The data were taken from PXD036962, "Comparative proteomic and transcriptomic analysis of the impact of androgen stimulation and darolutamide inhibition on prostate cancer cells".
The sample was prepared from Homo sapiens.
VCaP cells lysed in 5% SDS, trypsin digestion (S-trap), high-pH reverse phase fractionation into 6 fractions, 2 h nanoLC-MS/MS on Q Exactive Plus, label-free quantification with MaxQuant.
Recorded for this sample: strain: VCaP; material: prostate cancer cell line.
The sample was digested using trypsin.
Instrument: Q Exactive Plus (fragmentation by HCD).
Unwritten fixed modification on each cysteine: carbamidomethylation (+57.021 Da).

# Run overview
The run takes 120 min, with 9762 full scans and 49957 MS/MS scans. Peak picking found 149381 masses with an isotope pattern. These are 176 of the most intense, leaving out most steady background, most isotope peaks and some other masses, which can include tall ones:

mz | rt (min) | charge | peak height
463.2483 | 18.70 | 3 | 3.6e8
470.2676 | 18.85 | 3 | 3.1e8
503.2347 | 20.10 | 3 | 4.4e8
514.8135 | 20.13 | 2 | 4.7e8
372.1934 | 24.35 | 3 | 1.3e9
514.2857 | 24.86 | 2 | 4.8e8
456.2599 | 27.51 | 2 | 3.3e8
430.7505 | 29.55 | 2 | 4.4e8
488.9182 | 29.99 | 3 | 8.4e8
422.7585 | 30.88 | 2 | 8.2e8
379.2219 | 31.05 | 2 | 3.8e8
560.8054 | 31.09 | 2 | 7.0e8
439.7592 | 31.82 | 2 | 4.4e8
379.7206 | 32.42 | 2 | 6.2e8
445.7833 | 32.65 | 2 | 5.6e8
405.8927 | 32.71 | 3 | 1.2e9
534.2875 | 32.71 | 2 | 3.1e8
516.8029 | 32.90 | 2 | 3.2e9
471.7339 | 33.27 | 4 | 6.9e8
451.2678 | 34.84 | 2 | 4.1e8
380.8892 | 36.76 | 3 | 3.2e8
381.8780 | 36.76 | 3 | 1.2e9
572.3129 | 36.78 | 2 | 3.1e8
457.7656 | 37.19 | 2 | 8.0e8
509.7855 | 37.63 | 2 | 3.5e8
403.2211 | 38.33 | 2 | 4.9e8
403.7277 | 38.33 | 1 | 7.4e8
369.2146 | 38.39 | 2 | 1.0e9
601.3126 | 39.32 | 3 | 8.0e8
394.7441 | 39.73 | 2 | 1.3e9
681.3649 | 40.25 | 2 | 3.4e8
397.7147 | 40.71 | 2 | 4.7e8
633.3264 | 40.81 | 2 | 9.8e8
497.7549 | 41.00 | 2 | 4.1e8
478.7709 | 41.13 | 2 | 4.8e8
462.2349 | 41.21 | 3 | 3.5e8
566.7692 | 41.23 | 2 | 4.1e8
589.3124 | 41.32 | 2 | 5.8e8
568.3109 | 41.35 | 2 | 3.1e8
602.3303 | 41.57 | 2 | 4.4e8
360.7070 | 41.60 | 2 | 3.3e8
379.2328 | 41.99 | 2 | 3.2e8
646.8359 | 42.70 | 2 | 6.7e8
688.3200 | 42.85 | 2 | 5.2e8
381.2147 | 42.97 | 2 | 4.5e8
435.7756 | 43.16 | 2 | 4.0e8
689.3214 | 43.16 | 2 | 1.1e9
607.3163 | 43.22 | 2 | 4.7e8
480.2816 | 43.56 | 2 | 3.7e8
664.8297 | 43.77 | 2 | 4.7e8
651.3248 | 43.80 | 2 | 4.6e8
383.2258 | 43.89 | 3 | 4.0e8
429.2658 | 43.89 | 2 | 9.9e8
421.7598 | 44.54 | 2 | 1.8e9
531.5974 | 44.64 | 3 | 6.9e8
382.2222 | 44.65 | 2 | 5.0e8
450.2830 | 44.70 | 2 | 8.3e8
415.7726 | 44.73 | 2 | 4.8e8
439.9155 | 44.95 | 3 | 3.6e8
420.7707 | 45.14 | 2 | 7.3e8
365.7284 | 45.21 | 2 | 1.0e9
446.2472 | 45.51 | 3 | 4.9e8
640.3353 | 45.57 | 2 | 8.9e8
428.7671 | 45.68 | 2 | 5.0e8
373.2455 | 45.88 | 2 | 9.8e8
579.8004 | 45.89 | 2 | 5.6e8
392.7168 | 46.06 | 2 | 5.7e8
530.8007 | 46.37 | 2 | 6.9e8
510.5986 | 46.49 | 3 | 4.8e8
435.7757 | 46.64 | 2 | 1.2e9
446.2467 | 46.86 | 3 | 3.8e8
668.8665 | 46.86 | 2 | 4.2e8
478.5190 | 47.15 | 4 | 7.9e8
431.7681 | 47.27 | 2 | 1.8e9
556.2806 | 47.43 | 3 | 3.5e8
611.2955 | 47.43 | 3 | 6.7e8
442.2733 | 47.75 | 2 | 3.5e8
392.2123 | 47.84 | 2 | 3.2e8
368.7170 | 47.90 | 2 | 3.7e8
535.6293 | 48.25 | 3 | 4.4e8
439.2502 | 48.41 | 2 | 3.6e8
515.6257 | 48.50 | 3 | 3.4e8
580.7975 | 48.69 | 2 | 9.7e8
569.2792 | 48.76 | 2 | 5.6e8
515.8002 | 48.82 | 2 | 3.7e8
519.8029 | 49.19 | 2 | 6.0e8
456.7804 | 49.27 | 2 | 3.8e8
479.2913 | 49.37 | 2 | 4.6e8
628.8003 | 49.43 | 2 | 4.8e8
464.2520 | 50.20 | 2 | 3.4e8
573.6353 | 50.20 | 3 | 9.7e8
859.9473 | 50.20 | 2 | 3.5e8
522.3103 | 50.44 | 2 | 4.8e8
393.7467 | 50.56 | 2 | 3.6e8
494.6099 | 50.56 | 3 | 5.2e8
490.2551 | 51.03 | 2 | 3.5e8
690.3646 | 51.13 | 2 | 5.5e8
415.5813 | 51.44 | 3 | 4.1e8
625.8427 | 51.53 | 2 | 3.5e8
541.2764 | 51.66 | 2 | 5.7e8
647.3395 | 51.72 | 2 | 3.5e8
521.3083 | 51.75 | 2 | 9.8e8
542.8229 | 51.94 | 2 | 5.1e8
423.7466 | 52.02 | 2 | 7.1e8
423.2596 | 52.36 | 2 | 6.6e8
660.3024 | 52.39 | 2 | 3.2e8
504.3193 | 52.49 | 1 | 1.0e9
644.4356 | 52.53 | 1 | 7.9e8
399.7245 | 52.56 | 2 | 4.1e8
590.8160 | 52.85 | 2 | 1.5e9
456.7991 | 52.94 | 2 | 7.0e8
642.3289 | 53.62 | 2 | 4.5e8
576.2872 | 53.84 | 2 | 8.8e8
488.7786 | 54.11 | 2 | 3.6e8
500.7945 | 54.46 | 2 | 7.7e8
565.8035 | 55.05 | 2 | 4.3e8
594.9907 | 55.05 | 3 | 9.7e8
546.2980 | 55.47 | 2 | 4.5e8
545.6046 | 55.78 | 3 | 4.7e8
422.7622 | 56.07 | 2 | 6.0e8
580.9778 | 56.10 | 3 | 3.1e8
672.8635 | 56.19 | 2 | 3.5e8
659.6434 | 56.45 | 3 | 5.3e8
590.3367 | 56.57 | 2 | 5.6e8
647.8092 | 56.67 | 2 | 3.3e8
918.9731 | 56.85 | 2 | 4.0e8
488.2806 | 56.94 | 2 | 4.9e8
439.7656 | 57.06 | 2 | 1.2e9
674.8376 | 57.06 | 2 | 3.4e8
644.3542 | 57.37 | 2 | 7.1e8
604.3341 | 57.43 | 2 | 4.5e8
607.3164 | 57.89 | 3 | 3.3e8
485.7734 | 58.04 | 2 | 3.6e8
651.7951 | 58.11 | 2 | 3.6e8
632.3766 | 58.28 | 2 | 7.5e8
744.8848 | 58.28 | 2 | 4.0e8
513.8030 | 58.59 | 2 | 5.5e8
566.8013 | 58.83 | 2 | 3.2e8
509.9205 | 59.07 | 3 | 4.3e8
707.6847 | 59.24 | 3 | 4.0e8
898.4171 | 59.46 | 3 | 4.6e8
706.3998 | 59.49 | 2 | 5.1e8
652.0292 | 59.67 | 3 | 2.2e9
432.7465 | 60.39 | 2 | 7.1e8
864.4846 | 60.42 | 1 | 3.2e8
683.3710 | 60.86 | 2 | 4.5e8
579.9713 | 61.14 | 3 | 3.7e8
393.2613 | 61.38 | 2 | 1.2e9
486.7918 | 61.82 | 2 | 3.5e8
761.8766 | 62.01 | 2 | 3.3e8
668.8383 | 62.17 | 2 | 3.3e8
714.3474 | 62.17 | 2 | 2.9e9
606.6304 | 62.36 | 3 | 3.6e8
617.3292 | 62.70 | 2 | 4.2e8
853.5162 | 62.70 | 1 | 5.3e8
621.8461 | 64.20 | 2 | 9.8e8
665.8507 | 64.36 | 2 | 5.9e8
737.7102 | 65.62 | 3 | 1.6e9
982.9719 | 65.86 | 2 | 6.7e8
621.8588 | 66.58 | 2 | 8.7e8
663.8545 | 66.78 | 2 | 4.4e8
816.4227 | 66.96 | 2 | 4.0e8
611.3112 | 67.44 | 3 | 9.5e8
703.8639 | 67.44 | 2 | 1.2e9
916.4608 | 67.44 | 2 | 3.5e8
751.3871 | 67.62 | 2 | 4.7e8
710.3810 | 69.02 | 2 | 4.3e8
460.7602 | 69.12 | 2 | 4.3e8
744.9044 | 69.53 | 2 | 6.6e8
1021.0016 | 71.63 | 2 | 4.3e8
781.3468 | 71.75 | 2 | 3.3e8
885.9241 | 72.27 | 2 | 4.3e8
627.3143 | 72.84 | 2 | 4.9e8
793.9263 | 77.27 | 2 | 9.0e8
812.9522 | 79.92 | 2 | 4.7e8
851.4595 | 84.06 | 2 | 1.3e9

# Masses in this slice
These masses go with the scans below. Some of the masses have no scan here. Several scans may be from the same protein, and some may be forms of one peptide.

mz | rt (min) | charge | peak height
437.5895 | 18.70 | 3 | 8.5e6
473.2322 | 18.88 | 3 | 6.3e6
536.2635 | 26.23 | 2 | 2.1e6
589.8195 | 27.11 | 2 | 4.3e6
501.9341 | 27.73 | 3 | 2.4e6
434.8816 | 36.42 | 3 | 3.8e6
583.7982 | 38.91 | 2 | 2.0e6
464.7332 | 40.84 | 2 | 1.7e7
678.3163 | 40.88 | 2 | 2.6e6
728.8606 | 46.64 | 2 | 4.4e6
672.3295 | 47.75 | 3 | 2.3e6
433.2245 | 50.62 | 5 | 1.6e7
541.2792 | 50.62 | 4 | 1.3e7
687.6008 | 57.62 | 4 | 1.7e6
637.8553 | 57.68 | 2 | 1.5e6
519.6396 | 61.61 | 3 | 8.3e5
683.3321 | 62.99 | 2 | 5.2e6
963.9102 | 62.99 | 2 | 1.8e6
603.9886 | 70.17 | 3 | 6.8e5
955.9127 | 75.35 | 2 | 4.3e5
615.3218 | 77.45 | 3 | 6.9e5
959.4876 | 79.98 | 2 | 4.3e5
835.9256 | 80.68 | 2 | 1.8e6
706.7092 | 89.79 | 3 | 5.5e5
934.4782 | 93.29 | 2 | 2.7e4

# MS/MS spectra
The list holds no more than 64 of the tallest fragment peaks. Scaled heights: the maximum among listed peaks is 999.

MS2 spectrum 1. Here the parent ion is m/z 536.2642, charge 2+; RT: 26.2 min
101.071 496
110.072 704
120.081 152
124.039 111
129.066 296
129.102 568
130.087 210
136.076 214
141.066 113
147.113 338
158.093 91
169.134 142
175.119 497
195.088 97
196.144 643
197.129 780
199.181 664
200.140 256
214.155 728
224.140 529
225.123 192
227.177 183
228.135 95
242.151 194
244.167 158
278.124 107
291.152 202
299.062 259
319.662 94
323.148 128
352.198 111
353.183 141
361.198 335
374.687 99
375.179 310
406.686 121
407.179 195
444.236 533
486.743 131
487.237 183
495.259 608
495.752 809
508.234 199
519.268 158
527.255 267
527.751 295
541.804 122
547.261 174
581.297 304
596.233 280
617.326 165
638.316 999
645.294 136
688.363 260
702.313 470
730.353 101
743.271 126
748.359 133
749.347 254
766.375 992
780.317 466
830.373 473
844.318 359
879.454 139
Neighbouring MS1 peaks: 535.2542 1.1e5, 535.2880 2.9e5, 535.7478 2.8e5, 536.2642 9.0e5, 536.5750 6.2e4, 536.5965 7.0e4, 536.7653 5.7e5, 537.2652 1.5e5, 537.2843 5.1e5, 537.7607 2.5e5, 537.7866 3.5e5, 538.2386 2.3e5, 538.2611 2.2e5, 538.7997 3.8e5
Proposed peptide: QLQGHM(+15.99)WR (very strong, 99%)
Protein: Enolase-phosphatase E1 (ENOPH1, Q9UHY7)
Fragment assignments: y1 +R = 175.119, y2 +W = 361.198, y3 +M(+15.99) = 508.234, y4 +H = 645.294, y4²⁺ = 323.148, y5 +G = 702.313, y6 +Q = 830.373, b2 +QL = 242.151, y1-NH3 = 158.093, y3-CH4SO = 444.236, y4-CH4SO = 581.297, y4-CH4SO²⁺ = 291.152, y5-CH4SO = 638.316, y6-CH4SO = 766.375, y6-NH3²⁺ = 407.179, y7-CH4SO = 879.454, b2-H2O = 224.140, b2-NH3 = 225.123, b3-H2O = 352.198, b3-NH3 = 353.183, b5-NH3 = 547.261, a1 = 101.071, a2 = 214.155, parent-H2O²⁺ = 527.255, parent-NH3²⁺ = 527.751, imm H = 110.072

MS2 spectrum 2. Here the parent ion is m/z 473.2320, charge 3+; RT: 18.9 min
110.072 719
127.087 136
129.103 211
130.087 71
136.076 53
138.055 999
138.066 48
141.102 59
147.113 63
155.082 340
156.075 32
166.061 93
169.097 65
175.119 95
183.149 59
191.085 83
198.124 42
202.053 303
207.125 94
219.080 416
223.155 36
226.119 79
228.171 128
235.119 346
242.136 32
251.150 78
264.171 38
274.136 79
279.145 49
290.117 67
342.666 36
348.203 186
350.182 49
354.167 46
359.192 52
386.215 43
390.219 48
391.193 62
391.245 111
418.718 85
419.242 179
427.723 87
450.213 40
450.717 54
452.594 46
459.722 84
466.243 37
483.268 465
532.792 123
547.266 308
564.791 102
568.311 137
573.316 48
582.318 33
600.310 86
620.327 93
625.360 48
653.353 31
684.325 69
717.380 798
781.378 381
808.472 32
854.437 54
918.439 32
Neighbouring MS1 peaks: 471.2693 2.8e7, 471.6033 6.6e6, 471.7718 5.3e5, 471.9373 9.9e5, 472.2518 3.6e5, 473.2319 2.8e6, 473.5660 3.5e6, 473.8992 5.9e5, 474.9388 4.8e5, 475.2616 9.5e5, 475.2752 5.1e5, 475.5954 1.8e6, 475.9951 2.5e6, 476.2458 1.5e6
Proposed peptide: AM(+15.99)APLHPHPAGM(+15.99)R (very strong, 99%)
Protein: Polymerase delta-interacting protein 3 (POLDIP3, Q9BY77)
Fragment assignments: y1 +R = 175.119, y4 +AGM(+15.99) = 450.213, y5 +P = 547.266, y5²⁺ = 274.136, y6 +H = 684.325, y6²⁺ = 342.666, y7 +P = 781.378, y7²⁺ = 391.193, y8 +H = 918.439, y8²⁺ = 459.722, y10²⁺ +PL = 564.791, y11²⁺ +A = 600.310, b2 +AM(+15.99) = 219.080, b3 +A = 290.117, y4-CH4SO = 386.215, y5-CH4SO = 483.268, y5-CH4SO²⁺ = 242.136, y6-CH4SO = 620.327, y7-CH4SO = 717.380, y7-CH4SO²⁺ = 359.192, y8-CH4SO = 854.437, y8-CH4SO²⁺ = 427.723, y10-CH4SO²⁺ = 532.792, y11-CH4SO²⁺ = 568.311, b2-CH4SO = 155.082, b3-CH4SO = 226.119, b6-CH4SO = 573.316, a2 = 191.085, internal PLH = 348.203, internal APLH = 419.242, internal PLHPH = 582.318, imm H = 110.072

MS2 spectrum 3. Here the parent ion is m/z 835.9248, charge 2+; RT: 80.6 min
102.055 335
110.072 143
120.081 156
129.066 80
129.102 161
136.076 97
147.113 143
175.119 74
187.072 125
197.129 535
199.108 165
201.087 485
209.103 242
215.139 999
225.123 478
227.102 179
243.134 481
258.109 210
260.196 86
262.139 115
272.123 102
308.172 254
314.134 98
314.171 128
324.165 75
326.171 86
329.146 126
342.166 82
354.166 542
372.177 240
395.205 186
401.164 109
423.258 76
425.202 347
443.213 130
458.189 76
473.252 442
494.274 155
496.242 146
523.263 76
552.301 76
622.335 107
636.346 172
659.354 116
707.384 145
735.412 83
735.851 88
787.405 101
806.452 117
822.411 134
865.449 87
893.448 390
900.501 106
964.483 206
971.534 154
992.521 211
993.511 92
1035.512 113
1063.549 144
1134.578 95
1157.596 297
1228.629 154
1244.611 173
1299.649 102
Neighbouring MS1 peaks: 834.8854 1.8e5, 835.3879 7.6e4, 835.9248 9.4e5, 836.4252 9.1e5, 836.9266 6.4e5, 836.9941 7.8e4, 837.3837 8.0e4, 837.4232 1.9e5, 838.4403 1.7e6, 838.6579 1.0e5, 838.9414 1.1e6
Proposed peptide: EIEAAGEALQSVHAVF (very strong, 99%)
Protein: Spondin-2 (SPON2, Q9BUD6)
Fragment assignments: y4 = 473.252, y6 +SV = 659.354, y7 +Q = 787.405, y8 +L = 900.501, y9 +A = 971.534, y11 +GE = 1157.596, y12 +A = 1228.629, b2 +EI = 243.134, b3 +E = 372.177, b4 +A = 443.213, b2-H2O = 225.123, b3-H2O = 354.166, b4-H2O = 425.202, b5-H2O = 496.242, a1 = 102.055, a2 = 215.139, internal AG = 129.066, internal GE = 187.072, internal EA = 201.087, internal HA = 209.103, internal AGE = 258.109, internal EAA = 272.123, internal VHA = 308.172, internal IEA = 314.171, internal SVH = 324.165, internal EAAG = 329.146, internal SVHA = 395.205, imm H = 110.072, imm F = 120.081

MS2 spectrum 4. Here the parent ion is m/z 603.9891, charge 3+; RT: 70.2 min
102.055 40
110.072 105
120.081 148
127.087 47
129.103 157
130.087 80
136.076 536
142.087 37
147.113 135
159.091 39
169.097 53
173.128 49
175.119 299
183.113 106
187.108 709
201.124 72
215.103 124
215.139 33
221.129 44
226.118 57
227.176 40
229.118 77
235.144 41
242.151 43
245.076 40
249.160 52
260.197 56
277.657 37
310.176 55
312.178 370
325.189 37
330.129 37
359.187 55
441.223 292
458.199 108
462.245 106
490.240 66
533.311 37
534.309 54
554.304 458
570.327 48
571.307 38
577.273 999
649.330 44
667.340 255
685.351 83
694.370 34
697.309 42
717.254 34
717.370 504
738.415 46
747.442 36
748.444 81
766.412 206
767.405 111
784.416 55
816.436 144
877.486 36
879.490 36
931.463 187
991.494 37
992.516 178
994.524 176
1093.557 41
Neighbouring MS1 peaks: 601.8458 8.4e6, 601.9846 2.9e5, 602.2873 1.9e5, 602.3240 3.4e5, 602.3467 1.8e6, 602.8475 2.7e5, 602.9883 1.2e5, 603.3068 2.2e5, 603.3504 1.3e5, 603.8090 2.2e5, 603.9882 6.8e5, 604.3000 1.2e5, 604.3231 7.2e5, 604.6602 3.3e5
Proposed peptide: no reliable match

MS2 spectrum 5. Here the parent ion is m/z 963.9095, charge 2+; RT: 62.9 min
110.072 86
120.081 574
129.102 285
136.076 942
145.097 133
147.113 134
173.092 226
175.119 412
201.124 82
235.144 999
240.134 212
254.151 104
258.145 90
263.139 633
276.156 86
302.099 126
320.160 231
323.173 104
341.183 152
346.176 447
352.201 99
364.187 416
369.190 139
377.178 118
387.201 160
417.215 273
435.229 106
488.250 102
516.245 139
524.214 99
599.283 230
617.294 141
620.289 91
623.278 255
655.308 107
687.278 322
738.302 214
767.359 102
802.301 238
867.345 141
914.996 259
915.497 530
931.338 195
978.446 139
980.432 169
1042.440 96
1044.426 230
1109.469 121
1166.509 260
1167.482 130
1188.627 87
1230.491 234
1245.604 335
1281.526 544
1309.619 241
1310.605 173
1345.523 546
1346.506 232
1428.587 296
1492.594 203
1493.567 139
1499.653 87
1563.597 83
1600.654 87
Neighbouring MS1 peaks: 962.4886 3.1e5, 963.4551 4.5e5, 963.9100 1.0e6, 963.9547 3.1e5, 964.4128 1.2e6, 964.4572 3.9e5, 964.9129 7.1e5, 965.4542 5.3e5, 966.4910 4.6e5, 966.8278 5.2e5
Proposed peptide: YVTAFN(+0.98)GELEDYM(+15.99)SDR (very strong, 99%)
Protein: DNA repair protein XRCC1 (XRCC1, P18887)
Fragment assignments: y1 +R = 175.119, y3 +SD = 377.178, y4 +M(+15.99) = 524.214, y5 +Y = 687.278, y6 +D = 802.301, y7 +E = 931.338, y8 +L = 1044.426, y10 +GE = 1230.491, y11 +N(+0.98) = 1345.523, y12 +F = 1492.594, b2 +YV = 263.139, b3 +T = 364.187, b4 +A = 435.229, y5-CH4SO = 623.278, y6-CH4SO = 738.302, y7-CH4SO = 867.345, y8-CH4SO = 980.432, y9-CH4SO = 1109.469, y11-CH4SO = 1281.526, y12-CH4SO = 1428.587, b3-H2O = 346.176, b4-H2O = 417.215, b9-H2O = 978.446, a2 = 235.144, internal TA-CO = 145.097, internal TA = 173.092, internal VT = 201.124, internal N(+0.98)GE = 302.099, internal TAF = 320.160, imm F = 120.081, imm Y = 136.076

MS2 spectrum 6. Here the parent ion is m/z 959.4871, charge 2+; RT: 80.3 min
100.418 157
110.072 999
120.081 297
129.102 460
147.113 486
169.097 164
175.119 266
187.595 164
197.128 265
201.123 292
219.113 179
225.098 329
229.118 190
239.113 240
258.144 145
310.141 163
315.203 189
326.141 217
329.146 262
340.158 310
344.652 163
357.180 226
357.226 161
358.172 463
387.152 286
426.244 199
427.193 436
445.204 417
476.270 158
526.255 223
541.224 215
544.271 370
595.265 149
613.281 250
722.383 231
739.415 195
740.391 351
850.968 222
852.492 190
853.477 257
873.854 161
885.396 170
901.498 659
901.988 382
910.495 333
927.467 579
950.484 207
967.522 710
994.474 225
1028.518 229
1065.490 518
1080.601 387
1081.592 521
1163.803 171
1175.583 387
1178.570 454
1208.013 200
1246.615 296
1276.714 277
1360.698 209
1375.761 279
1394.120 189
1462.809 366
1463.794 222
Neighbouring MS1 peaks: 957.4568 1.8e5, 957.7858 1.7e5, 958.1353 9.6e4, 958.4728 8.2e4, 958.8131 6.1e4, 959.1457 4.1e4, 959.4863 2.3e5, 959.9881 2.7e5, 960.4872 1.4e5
Proposed peptide: SRLS(+79.97)AIEIDIPVVSHTT (strong, 85%); alternatively S(+79.97)RLSAIEIDIPVVSHTT (very weak, 15%)
These differ only in where the modification sits.
Protein: Claudin-12 (CLDN12, P56749)
Fragment assignments, assuming the first: y3 +HTT = 358.172, y4 +S = 445.204, y5 +V = 544.271, y7 +PV = 740.391, y8 +I = 853.477, y10 +ID = 1081.592, b3 +SRL = 357.226, b5 +S(+79.97)A = 595.265, b8 +IEI = 950.484, b9 +D = 1065.490, b10 +I = 1178.570, y3-H2O = 340.158, y4-H2O = 427.193, y5-H2O = 526.255, y7-H2O = 722.383, y14-H3PO4 = 1463.794, b4-H3PO4 = 426.244, b7-H3PO4 = 739.415, b8-H3PO4 = 852.492, b9-H3PO4 = 967.522, b10-H3PO4 = 1080.601, b12-H3PO4 = 1276.714, b14-H3PO4 = 1462.809, b16-H3PO4²⁺ = 850.968, parent-H3PO4²⁺ = 910.495, internal PV = 197.128, internal ID-CO = 201.123, internal SH = 225.098, internal ID = 229.118, internal HT = 239.113, imm H = 110.072

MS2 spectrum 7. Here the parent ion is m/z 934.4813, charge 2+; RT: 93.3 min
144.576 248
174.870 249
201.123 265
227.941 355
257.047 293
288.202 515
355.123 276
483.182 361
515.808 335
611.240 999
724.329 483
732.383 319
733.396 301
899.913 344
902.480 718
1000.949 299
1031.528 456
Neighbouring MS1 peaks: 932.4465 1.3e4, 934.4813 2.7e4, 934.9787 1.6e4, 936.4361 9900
Proposed peptide: (-17.03)-QDQQQLLEGISELDIR (strong, 90%)
Protein: TRPM8 channel-associated factor 2 (TCAF2, A6NFQ2)
Fragment assignments: y2 +IR = 288.202, y6 = 732.383, y8 +GI = 902.480, y9 +E = 1031.528, b3 +(-17.03)-QDQ = 355.123, b4 +Q = 483.182, b5 +Q = 611.240, b6 +L = 724.329, internal IS = 201.123

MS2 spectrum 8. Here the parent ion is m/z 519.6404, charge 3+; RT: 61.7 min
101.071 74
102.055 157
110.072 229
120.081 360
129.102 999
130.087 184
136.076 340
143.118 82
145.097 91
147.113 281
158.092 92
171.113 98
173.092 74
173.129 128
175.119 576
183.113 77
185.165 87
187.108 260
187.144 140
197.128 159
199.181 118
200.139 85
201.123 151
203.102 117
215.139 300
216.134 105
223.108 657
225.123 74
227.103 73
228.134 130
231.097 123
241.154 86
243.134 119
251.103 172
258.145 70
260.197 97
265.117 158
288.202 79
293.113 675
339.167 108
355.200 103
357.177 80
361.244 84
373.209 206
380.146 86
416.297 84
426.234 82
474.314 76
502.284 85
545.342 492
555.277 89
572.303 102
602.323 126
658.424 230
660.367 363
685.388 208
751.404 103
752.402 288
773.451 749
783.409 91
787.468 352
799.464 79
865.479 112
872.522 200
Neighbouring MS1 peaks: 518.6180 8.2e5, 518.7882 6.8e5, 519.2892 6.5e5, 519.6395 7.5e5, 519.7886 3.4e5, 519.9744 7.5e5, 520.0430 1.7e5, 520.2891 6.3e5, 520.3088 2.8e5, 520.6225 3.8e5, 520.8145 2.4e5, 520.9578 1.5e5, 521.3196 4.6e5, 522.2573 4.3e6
Proposed peptide: SKELNLVLDEIKR (very strong, 98%)
Protein: Alpha-1,3-mannosyl-glycoprotein 4-beta-N-acetylglucosaminyltransferase B (MGAT4B, Q9UQ53)
Fragment assignments: y1 +R = 175.119, y3 +IK = 416.297, y4 +E = 545.342, y5 +D = 660.367, y6 +L = 773.451, y7 +V = 872.522, b2 +SK = 216.134, b3²⁺ +E = 173.092, b5 +LN = 572.303, b6 +L = 685.388, y1-NH3 = 158.092, y3-NH3²⁺ = 200.139, b5-NH3 = 555.277, internal ELN-H2O = 339.167, internal ELN = 357.177, imm E = 102.055

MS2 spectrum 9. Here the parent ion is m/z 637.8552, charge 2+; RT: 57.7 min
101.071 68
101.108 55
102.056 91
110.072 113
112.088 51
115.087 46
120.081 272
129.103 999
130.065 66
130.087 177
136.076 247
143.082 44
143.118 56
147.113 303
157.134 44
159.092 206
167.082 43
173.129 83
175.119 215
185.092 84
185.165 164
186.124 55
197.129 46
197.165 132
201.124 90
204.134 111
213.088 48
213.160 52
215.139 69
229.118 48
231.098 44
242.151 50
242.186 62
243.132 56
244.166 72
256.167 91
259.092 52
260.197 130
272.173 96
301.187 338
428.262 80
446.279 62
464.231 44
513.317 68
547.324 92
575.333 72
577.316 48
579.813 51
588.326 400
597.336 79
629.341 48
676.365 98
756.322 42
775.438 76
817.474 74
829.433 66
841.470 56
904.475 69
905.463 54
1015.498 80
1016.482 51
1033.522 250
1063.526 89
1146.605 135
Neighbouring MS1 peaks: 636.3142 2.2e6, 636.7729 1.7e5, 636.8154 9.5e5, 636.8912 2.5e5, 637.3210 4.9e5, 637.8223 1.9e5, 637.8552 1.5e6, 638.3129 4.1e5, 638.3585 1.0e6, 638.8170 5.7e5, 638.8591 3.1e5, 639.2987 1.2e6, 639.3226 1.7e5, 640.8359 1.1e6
Proposed peptide: KIEEVETWLK (very strong, 99%)
Protein: Cell cycle checkpoint protein RAD17 (RAD17, O75943)
Fragment assignments: y1 +K = 147.113, y2 +L = 260.197, y3 +W = 446.279, y4 +T = 547.324, y5 +E = 676.365, y6 +V = 775.438, y7 +E = 904.475, y8 +E = 1033.522, y9 +I = 1146.605, b2 +KI = 242.186, b7 = 829.433, b8 +W = 1015.498, y1-H2O = 129.103, y1-NH3 = 130.087, y8-NH3 = 1016.482, a1 = 101.108, parent-NH3²⁺ = 629.341, imm E = 102.056, imm W = 159.092

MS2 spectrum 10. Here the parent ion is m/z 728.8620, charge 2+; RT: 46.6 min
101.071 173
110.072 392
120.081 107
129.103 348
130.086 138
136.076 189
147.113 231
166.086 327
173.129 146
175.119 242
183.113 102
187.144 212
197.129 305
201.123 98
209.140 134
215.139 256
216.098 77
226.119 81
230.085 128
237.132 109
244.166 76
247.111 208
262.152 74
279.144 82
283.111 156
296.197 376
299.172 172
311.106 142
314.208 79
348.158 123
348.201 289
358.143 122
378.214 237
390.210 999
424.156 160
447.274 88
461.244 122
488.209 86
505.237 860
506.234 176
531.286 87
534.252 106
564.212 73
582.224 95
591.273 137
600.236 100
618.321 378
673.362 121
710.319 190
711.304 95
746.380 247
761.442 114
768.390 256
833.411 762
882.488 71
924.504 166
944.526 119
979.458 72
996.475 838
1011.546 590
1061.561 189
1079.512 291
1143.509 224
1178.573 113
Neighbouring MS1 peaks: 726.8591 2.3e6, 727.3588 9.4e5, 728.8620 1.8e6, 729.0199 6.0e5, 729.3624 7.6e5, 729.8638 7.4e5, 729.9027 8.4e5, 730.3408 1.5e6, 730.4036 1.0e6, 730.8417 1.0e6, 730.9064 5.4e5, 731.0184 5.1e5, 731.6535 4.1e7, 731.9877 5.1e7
Proposed peptide: LTVM(+15.99)YSQIN(+0.98)GASR (very strong, 99%)
Protein: E3 ubiquitin/ISG15 ligase TRIM25 (TRIM25, Q14258)
Fragment assignments: y1 +R = 175.119, y2 +S = 262.152, y4 +GA = 390.210, y5 +N(+0.98) = 505.237, y6 +I = 618.321, y7 +Q = 746.380, y8 +S = 833.411, y9 +Y = 996.475, y10 +M(+15.99) = 1143.509, b2 +LT = 215.139, b3 +V = 314.208, b4 +M(+15.99) = 461.244, y5-NH3 = 488.209, y9-NH3 = 979.458, y10-CH4SO = 1079.512, b2-H2O = 197.129, b3-H2O = 296.197, a2 = 187.144, internal TV-CO = 173.129, internal TV-H2O = 183.113, internal TV = 201.123, internal SQ = 216.098, internal VM(+15.99) = 247.111, internal M(+15.99)Y-CO = 283.111, internal M(+15.99)Y = 311.106, internal TVM(+15.99) = 348.158, imm Q = 101.071, imm Y = 136.076

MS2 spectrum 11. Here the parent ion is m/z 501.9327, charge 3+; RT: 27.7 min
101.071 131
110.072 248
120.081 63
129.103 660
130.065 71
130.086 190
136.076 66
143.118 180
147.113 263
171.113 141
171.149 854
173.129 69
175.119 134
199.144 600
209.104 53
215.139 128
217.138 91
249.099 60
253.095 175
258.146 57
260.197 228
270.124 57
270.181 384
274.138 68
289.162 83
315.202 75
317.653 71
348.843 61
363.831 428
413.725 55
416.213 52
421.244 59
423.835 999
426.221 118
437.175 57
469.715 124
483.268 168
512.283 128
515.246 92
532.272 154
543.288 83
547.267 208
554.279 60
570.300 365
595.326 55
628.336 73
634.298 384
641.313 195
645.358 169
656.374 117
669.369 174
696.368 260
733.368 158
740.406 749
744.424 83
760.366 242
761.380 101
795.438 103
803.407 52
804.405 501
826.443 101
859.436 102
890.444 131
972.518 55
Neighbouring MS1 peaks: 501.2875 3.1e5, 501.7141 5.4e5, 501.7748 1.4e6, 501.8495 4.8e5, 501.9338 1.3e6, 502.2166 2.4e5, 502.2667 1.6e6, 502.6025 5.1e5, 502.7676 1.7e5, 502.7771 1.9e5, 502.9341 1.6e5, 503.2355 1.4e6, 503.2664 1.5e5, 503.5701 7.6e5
Proposed peptide: KTSSQLVTM(+15.99)HDLK (very strong, 99%)
Protein: General transcription factor 3C polypeptide 5 (GTF3C5, Q9Y5Q8)
Fragment assignments: y1 +K = 147.113, y2 +L = 260.197, y4 +HD = 512.283, y6 +TM(+15.99) = 760.366, y7 +V = 859.436, y8 +L = 972.518, b5 = 532.272, b6 +L = 645.358, b7 +V = 744.424, y1-H2O = 129.103, y1-NH3 = 130.086, y5-H2O = 641.313, y6-CH4SO = 696.368, y7-CH4SO = 795.438, b5-NH3 = 515.246, b6-NH3 = 628.336, imm Q = 101.071, imm H = 110.072

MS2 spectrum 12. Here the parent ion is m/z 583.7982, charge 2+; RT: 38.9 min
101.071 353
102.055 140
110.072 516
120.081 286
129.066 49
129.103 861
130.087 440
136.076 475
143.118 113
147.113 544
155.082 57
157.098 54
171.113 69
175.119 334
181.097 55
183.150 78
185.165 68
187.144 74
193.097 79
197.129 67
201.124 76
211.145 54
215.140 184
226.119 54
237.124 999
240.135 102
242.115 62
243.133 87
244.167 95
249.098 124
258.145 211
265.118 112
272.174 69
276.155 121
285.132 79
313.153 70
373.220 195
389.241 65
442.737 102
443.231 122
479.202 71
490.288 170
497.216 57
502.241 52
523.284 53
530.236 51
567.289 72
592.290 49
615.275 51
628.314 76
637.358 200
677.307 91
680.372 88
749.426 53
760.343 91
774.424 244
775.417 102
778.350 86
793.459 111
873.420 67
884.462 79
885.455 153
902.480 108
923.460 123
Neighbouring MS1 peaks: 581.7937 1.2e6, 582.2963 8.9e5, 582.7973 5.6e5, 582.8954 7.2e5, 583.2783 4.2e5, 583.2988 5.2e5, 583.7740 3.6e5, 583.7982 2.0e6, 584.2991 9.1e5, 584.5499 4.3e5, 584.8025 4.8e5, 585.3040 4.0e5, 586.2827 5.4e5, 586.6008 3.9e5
Proposed peptide: TYQHFTLEK (very strong, 99%)
Protein: Alpha-1,3-mannosyl-glycoprotein 4-beta-N-acetylglucosaminyltransferase B (MGAT4B, Q9UQ53)
Fragment assignments: y1 +K = 147.113, y2 +E = 276.155, y3 +L = 389.241, y4 +T = 490.288, y5 +F = 637.358, y6 +H = 774.424, y7 +Q = 902.480, b2 +TY = 265.118, b4 +QH = 530.236, b5 +F = 677.307, b6 +T = 778.350, y1-H2O = 129.103, y1-NH3 = 130.087, y2-H2O = 258.145, y7-H2O = 884.462, y7-NH3 = 885.455, y7-H2O²⁺ = 442.737, y7-NH3²⁺ = 443.231, b6-H2O = 760.343, b7-H2O = 873.420, a2 = 237.124, a4 = 502.241, internal TL-CO = 187.144, internal TL-H2O = 197.129, internal TL = 215.140, internal LE = 243.133, imm Q = 101.071, imm E = 102.055, imm H = 110.072, imm F = 120.081, imm Y = 136.076

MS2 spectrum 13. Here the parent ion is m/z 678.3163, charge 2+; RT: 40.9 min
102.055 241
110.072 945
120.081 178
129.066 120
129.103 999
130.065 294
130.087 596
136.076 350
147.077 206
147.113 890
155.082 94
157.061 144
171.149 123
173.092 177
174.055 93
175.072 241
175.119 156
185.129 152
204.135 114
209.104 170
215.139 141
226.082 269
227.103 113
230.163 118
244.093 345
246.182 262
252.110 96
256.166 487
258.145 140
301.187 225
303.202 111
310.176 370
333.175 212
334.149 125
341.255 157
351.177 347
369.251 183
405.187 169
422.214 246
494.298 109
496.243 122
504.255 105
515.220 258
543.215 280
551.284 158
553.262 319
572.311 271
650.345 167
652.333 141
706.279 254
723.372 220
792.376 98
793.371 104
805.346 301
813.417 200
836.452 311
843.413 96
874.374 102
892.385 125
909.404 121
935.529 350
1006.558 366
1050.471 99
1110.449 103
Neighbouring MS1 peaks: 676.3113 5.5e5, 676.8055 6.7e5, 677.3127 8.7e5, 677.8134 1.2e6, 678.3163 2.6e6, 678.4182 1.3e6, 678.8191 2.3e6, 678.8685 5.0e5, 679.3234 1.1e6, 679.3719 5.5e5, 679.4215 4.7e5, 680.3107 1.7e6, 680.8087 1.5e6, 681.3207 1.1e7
Proposed peptide: SSSSGHYVSW(+31.99)VK (strong, 90%)
Protein: Ubiquitin carboxyl-terminal hydrolase 14 (USP14, P54578)
Fragment assignments: y1 +K = 147.113, y2 +V = 246.182, y4 +SW(+31.99) = 551.284, y5 +V = 650.345, y6 +Y = 813.417, y8²⁺ +GH = 504.255, b2 +SS = 175.072, b6 = 543.215, b7 +Y = 706.279, b8 +V = 805.346, b9 +S = 892.385, b10 +W(+31.99) = 1110.449, y1-H2O = 129.103, y1-NH3 = 130.087, b2-H2O = 157.061, b3-H2O = 244.093, b9-H2O = 874.374, a2 = 147.077, a6 = 515.220, imm H = 110.072, imm Y = 136.076

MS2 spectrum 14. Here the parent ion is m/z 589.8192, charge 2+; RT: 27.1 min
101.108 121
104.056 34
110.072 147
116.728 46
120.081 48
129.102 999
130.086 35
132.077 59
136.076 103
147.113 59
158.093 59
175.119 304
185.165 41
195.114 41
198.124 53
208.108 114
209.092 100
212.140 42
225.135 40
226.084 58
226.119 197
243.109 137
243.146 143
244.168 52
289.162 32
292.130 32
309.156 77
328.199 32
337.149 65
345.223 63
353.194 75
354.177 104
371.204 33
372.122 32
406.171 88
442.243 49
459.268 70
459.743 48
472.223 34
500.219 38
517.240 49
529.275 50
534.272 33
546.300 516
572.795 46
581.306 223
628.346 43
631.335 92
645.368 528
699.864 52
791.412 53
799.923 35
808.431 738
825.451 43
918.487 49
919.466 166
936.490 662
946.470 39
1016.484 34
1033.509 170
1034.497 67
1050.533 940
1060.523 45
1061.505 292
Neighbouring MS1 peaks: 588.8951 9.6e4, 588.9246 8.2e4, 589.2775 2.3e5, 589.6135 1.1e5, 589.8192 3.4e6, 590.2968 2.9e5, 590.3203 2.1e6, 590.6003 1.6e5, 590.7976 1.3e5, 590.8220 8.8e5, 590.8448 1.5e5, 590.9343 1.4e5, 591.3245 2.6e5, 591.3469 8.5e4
Proposed peptide: KNQYVSNGLR (very strong, 99%)
Protein: Spondin-2 (SPON2, Q9BUD6)
Fragment assignments: y1 +R = 175.119, y3 +GL = 345.223, y4 +N = 459.268, y5 +S = 546.300, y6 +V = 645.368, y7 +Y = 808.431, y8 +Q = 936.490, y9 +N = 1050.533, b2 +KN = 243.146, b3 +Q = 371.204, b4 +Y = 534.272, y1-NH3 = 158.093, y3-NH3 = 328.199, y4-NH3 = 442.243, y5-NH3 = 529.275, y6-NH3 = 628.346, y7-NH3 = 791.412, y8-H2O = 918.487, y8-NH3 = 919.466, y8-H2O²⁺ = 459.743, y9-NH3 = 1033.509, b2-H2O = 225.135, b2-NH3 = 226.119, b3-H2O = 353.194, b3-NH3 = 354.177, b4-NH3 = 517.240, a1 = 101.108, parent-NH3²⁺ = 581.306, internal NQ = 243.109, internal QY = 292.130, internal NQY = 406.171, imm Y = 136.076

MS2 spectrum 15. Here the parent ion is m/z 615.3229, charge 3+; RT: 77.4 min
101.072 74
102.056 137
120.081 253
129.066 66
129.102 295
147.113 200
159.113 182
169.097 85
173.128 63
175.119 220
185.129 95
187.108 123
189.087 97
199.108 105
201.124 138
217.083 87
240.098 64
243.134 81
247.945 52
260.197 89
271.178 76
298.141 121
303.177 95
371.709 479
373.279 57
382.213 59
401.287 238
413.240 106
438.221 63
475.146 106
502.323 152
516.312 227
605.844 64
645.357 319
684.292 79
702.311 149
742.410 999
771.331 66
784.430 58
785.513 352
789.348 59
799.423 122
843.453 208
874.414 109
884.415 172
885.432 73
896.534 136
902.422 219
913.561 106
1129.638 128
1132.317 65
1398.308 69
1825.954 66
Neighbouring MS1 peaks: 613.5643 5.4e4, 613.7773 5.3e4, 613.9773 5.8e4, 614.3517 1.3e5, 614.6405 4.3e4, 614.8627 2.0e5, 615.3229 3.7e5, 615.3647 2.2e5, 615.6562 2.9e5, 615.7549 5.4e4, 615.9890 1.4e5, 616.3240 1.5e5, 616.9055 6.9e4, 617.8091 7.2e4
Proposed peptide: FD(-18.01)DDKVSIVTPEDILR (very weak, 30%); alternatively FDD(-18.01)DKVSIVTPEDILR (very weak, 30%); alternatively FDDD(-18.01)KVSIVTPEDILR (very weak, 30%)
These differ only in where the modification sits.
Protein: Ubiquitin carboxyl-terminal hydrolase 14 (USP14, P54578)
Fragment assignments, assuming the first: y1 +R = 175.119, y3 +IL = 401.287, y4 +D = 516.312, y5 +E = 645.357, y6 +P = 742.410, y6²⁺ = 371.709, y7 +T = 843.453, b4 = 475.146, b6 +KV = 702.311, b7 +S = 789.348, b8 +I = 902.422, y2-NH3 = 271.178, b7-H2O = 771.331, b8-H2O = 884.415, internal VS-CO = 159.113, internal VS-H2O = 169.097, internal SI-CO = 173.128, internal VS = 187.108, internal TP = 199.108, internal SI = 201.124, imm E = 102.056, imm F = 120.081

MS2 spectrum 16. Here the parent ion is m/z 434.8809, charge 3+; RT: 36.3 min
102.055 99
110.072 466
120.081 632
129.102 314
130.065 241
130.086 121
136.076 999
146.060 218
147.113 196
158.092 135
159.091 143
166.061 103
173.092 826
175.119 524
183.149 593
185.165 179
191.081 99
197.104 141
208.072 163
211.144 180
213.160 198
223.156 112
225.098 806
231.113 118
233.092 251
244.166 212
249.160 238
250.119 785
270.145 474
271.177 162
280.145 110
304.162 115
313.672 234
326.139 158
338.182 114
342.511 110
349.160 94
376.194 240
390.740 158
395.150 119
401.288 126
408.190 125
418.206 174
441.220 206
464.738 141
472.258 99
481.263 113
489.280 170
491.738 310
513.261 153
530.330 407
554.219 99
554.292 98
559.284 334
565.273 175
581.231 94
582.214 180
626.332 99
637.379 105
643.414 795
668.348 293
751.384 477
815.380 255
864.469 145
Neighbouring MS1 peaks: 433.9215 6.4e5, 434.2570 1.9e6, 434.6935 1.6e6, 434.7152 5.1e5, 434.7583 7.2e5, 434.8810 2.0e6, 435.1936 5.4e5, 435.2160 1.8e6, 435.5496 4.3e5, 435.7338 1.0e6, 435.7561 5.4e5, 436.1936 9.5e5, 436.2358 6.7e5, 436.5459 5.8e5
Proposed peptide: NYPIM(+15.99)NLHER (very strong, 99%)
Protein: Ethanolamine-phosphate cytidylyltransferase (PCYT2, Q99447)
Fragment assignments: y1 +R = 175.119, y2 +E = 304.162, y3 +H = 441.220, y5 +NL = 668.348, y6 +M(+15.99) = 815.380, y6²⁺ = 408.190, y7²⁺ +I = 464.738, y8²⁺ +P = 513.261, y8³⁺ = 342.511, y1-NH3 = 158.092, y6-CH4SO = 751.384, y6-CH4SO²⁺ = 376.194, y7-CH4SO = 864.469, y8-CH4SO²⁺ = 481.263, a2 = 250.119, imm E = 102.055, imm H = 110.072, imm Y = 136.076

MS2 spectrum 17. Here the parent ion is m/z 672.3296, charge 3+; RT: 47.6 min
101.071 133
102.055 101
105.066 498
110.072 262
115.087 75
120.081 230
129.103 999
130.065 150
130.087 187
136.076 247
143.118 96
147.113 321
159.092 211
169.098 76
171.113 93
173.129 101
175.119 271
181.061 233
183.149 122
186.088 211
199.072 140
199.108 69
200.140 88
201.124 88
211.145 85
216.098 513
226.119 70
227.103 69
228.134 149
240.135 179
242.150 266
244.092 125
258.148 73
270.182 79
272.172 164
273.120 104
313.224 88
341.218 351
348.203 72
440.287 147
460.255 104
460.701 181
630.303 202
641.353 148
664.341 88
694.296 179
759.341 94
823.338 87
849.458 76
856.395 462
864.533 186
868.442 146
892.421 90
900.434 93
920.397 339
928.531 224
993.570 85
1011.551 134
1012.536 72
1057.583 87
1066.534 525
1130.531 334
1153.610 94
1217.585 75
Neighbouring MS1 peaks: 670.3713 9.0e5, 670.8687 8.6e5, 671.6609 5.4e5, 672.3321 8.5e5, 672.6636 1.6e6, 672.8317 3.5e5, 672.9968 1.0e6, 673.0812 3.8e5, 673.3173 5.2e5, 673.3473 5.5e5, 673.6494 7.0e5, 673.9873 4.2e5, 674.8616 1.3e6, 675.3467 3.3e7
Proposed peptide: SQGQLNEKPLPEGWEM(+15.99)R (strong, 90%)
Protein: E3 ubiquitin-protein ligase Itchy homolog (ITCH, Q96J02)
Fragment assignments: y1 +R = 175.119, y5 = 694.296, y6 +E = 823.338, y7 +P = 920.397, y7²⁺ = 460.701, y9 +PL = 1130.531, y15²⁺ = 900.434, b2 +SQ = 216.098, b3 +G = 273.120, y5-CH4SO = 630.303, y6-CH4SO = 759.341, y7-CH4SO = 856.395, y9-CH4SO = 1066.534, y15-CH4SO²⁺ = 868.442, b2-NH3 = 199.072, imm Q = 101.071, imm E = 102.055, imm W = 159.092

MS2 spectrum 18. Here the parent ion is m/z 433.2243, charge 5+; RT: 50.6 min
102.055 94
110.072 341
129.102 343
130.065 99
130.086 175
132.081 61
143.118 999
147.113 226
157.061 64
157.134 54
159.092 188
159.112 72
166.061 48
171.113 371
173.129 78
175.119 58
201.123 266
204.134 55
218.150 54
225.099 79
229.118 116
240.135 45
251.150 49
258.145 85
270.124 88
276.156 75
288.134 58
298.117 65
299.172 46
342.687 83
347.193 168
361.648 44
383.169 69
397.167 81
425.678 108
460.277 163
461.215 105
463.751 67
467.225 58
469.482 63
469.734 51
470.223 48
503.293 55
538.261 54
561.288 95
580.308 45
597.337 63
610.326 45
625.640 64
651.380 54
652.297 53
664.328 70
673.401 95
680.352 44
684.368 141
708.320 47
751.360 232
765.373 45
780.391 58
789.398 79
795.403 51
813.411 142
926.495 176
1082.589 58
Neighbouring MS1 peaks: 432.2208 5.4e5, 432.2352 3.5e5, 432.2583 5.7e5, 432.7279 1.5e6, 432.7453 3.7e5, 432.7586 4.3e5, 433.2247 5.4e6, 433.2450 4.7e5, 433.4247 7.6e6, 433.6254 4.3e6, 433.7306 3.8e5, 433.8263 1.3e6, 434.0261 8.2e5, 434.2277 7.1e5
Proposed peptide: VAVEWDKDHGVLESHLAEK (very strong, 99%)
Protein: Soluble calcium-activated nucleotidase 1 (CANT1, Q8WVQ1)
Fragment assignments: y1 +K = 147.113, y2 +E = 276.156, y3 +A = 347.193, y4 +L = 460.277, y5 +H = 597.337, y5²⁺ = 299.172, y6 +S = 684.368, y6²⁺ = 342.687, y7 +E = 813.411, y8 +L = 926.495, y8²⁺ = 463.751, y10 +GV = 1082.589, y11²⁺ +H = 610.326, y14²⁺ +DKD = 789.398, b2 +VA = 171.113, y1-H2O = 129.102, y1-NH3 = 130.086, y2-H2O = 258.145, y5-NH3 = 580.308, y7-H2O = 795.403, y14-H2O²⁺ = 780.391, a2 = 143.118, internal VE-CO = 201.123, internal SH = 225.099, internal VE = 229.118, internal HL = 251.150, internal LESH = 467.225, imm E = 102.055, imm H = 110.072, imm W = 159.092

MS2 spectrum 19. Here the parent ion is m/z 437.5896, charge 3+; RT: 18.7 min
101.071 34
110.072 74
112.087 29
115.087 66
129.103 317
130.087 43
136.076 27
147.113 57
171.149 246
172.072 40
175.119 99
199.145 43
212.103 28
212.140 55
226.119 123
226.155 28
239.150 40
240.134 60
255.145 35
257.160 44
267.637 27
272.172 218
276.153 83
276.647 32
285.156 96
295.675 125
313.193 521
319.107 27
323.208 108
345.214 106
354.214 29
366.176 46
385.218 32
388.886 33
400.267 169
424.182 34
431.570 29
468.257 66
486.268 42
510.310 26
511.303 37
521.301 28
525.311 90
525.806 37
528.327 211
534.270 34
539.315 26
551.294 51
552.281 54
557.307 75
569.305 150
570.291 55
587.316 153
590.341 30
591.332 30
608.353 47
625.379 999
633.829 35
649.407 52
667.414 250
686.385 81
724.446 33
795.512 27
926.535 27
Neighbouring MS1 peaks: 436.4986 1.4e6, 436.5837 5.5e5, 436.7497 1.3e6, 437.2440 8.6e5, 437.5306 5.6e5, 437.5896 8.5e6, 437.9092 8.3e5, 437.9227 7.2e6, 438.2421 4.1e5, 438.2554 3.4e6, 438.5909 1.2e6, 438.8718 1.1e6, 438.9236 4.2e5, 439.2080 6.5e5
Proposed peptide: KQQTTVPQKPR (very strong, 99%)
Protein: Polymerase delta-interacting protein 3 (POLDIP3, Q9BY77)
Fragment assignments: y1 +R = 175.119, y2 +P = 272.172, y3 +K = 400.267, y4 +Q = 528.327, y5 +P = 625.379, y5²⁺ = 313.193, y6 +V = 724.446, y8 +TT = 926.535, b2 +KQ = 257.160, b3 +Q = 385.218, b4 +T = 486.268, b5 +T = 587.316, b6 +V = 686.385, y2-NH3 = 255.145, y4-NH3 = 511.303, y5-NH3 = 608.353, y6-NH3²⁺ = 354.214, b2-H2O = 239.150, b2-NH3 = 240.134, b4-H2O = 468.257, b5-H2O = 569.305, b5-NH3 = 570.291, b5-H2O²⁺ = 285.156, internal PQ = 226.119, internal KP = 226.155, imm Q = 101.071, imm R-NH3 = 112.087

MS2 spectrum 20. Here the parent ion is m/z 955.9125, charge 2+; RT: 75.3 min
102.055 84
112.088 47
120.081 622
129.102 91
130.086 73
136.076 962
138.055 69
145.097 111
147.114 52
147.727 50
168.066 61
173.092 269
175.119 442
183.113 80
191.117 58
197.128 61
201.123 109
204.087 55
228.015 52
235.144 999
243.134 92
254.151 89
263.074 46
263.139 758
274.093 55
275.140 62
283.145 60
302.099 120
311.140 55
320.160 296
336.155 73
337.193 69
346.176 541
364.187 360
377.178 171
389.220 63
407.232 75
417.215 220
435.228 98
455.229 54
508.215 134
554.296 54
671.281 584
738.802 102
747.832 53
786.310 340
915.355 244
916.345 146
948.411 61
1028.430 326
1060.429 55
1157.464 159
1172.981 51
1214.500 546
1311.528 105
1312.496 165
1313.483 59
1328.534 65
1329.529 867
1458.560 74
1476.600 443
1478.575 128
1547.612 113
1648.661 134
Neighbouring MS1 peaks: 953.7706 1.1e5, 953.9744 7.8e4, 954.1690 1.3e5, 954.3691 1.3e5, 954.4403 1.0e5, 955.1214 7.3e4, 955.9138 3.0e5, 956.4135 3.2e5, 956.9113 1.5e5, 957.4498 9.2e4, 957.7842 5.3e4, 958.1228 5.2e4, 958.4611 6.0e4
Compared with scan 5, this peptide measures about 15.99 Da lighter. The peaks in common include that scan's b2, b3, b4, y1 and y3. Shifted by that mass: scan 5's y4 to 508.215, y5 to 671.281, y6 to 786.310, y7 to 915.355, y8 to 1028.430.
Proposed peptide: YVTAFN(+0.98)GELEDYMSDR (very strong, 99%)
Protein: DNA repair protein XRCC1 (XRCC1, P18887)
Fragment assignments: y1 +R = 175.119, y3 +SD = 377.178, y4 +M = 508.215, y5 +Y = 671.281, y6 +D = 786.310, y7 +E = 915.355, y8 +L = 1028.430, y9 +E = 1157.464, y10 +G = 1214.500, y11 +N(+0.98) = 1329.529, y12 +F = 1476.600, y12²⁺ = 738.802, y13 +A = 1547.612, y14 +T = 1648.661, b2 +YV = 263.139, b3 +T = 364.187, b4 +A = 435.228, y11-H2O = 1311.528, y11-NH3 = 1312.496, b3-H2O = 346.176, b4-H2O = 417.215, a2 = 235.144, a4 = 407.232, internal TA-CO = 145.097, internal TA = 173.092, internal VT-H2O = 183.113, internal VT = 201.123, internal EL = 243.134, internal N(+0.98)GE = 302.099, internal TAF = 320.160, imm E = 102.055, imm R-NH3 = 112.088, imm F = 120.081, imm Y = 136.076

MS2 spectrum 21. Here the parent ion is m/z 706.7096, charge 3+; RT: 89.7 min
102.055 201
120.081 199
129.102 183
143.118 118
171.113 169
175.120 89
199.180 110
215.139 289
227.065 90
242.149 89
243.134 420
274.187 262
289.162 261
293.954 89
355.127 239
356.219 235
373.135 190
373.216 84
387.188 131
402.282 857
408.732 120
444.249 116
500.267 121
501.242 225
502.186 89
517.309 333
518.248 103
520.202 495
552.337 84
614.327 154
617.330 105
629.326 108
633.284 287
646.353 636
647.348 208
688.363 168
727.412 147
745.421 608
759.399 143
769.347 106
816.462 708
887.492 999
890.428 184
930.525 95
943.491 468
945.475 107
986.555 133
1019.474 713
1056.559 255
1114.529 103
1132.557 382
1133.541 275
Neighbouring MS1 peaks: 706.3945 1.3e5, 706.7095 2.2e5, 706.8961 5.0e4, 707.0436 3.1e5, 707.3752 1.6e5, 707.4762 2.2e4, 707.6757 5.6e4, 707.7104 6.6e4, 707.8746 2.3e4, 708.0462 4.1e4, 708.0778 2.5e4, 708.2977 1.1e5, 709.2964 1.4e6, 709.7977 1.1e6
Proposed peptide: (+27.99)-ESQFLKEELVAAVEDVRK (strong, 85%)
Protein: Catenin alpha-1 (CTNNA1, P35221)
Fragment assignments: y3 +VRK = 402.282, y4 +D = 517.309, y5 +E = 646.353, y6 +V = 745.421, y6²⁺ = 373.216, y7 +A = 816.462, y7²⁺ = 408.732, y8 +A = 887.492, y8²⁺ = 444.249, y9 +V = 986.555, b3 +(+27.99)-ESQ = 373.135, b4 +F = 520.202, b5 +L = 633.284, b7 +KE = 890.428, b8 +E = 1019.474, b9 +L = 1132.557, y1-H2O = 129.102, y5-NH3 = 629.326, y6-H2O = 727.412, b2-H2O = 227.065, b3-H2O = 355.127, b4-H2O = 502.186, b8-H2O²⁺ = 501.242, b9-H2O = 1114.529, internal VA-CO = 143.118, internal VA = 171.113, internal EL-CO = 215.139, internal VAA = 242.149, internal EL = 243.134, internal KEE = 387.188, imm E = 102.055, imm F = 120.081

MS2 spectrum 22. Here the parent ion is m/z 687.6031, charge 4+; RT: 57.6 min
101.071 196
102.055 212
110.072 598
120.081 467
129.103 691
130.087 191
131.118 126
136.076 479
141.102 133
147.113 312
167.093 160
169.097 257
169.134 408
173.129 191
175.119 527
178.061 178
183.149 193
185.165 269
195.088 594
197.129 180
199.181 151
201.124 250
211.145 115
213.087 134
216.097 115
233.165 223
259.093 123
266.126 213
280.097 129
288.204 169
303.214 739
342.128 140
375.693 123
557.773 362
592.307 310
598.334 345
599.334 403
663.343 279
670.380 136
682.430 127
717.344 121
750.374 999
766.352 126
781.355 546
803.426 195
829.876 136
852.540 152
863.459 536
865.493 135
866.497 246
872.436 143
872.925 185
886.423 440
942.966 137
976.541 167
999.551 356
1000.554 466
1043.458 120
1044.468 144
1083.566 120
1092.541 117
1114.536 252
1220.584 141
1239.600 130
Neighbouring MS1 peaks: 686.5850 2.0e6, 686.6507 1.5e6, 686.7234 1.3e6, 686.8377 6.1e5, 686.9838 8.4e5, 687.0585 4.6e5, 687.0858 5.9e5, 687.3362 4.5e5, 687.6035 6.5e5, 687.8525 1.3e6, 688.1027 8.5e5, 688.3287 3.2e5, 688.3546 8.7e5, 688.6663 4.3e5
Proposed peptide: GHAGSINEVAFHPDEPIIISASSDKR (very strong, 99%)
Protein: U5 small nuclear ribonucleoprotein 40 kDa protein (SNRNP40, Q96DI7)
Fragment assignments: y1 +R = 175.119, y2 +K = 303.214, y4³⁺ +SD = 169.097, y5 +S = 592.307, y6 +A = 663.343, y7 +S = 750.374, y7²⁺ = 375.693, y8 +I = 863.459, y9 +I = 976.541, b2 +GH = 195.088, b3 +A = 266.126, b8 = 766.352, b12 = 1220.584, b15²⁺ +PDE = 781.355, b16²⁺ +P = 829.876, b17²⁺ +I = 886.423, b18²⁺ +I = 942.966, a2 = 167.093, internal SI-CO = 173.129, internal PI-CO = 183.149, internal SI = 201.124, internal PI = 211.145, internal PD = 213.087, internal AGS = 216.097, internal PDE = 342.128, imm E = 102.055, imm H = 110.072, imm F = 120.081

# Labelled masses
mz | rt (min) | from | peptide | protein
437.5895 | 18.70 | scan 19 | KQQTTVPQKPR | POLDIP3
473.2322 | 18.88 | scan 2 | AM(+15.99)APLHPHPAGM(+15.99)R | POLDIP3
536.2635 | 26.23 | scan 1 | QLQGHM(+15.99)WR | ENOPH1
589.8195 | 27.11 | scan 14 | KNQYVSNGLR | SPON2
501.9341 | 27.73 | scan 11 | KTSSQLVTM(+15.99)HDLK | GTF3C5
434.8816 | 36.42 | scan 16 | NYPIM(+15.99)NLHER | PCYT2
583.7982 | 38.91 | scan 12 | TYQHFTLEK | MGAT4B
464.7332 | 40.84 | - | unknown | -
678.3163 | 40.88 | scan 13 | SSSSGHYVSW(+31.99)VK | USP14
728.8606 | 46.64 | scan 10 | LTVM(+15.99)YSQIN(+0.98)GASR | TRIM25
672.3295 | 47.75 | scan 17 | SQGQLNEKPLPEGWEM(+15.99)R | ITCH
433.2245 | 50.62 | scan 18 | VAVEWDKDHGVLESHLAEK | CANT1
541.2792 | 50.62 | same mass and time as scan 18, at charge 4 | VAVEWDKDHGVLESHLAEK | CANT1
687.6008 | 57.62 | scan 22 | GHAGSINEVAFHPDEPIIISASSDKR | SNRNP40
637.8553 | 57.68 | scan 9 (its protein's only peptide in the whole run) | KIEEVETWLK | RAD17 (rests on one peptide)
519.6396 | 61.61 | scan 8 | SKELNLVLDEIKR | MGAT4B
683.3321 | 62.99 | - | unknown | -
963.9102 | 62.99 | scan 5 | YVTAFN(+0.98)GELEDYM(+15.99)SDR | XRCC1
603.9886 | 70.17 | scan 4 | unknown | -
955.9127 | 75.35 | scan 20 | YVTAFN(+0.98)GELEDYMSDR | XRCC1
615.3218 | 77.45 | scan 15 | FD(-18.01)DDKVSIVTPEDILR (site uncertain) | USP14
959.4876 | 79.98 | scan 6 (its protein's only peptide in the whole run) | SRLS(+79.97)AIEIDIPVVSHTT (site uncertain) | CLDN12 (rests on one peptide)
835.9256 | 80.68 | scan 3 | EIEAAGEALQSVHAVF | SPON2
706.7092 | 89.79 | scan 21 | (+27.99)-ESQFLKEELVAAVEDVRK | CTNNA1
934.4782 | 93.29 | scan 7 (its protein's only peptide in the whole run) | (-17.03)-QDQQQLLEGISELDIR | TCAF2 (rests on one peptide)

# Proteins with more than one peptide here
- Scans 2 and 19: 2 peptides of Polymerase delta-interacting protein 3 (POLDIP3, Q9BY77). These scans cover residues 102-112 and 156-168 of its 421 residues.
- Scans 3 and 14: 2 peptides of Spondin-2 (SPON2, Q9BUD6). These scans cover residues 86-95 and 109-124 of its 331 residues.
- Scans 8 and 12: 2 peptides of Alpha-1,3-mannosyl-glycoprotein 4-beta-N-acetylglucosaminyltransferase B (MGAT4B, Q9UQ53). These scans cover residues 61-73 and 409-417 of its 548 residues.
- Scans 13 and 15: 2 peptides of Ubiquitin carboxyl-terminal hydrolase 14 (USP14, P54578). These scans cover residues 430-441 and 450-465 of its 494 residues.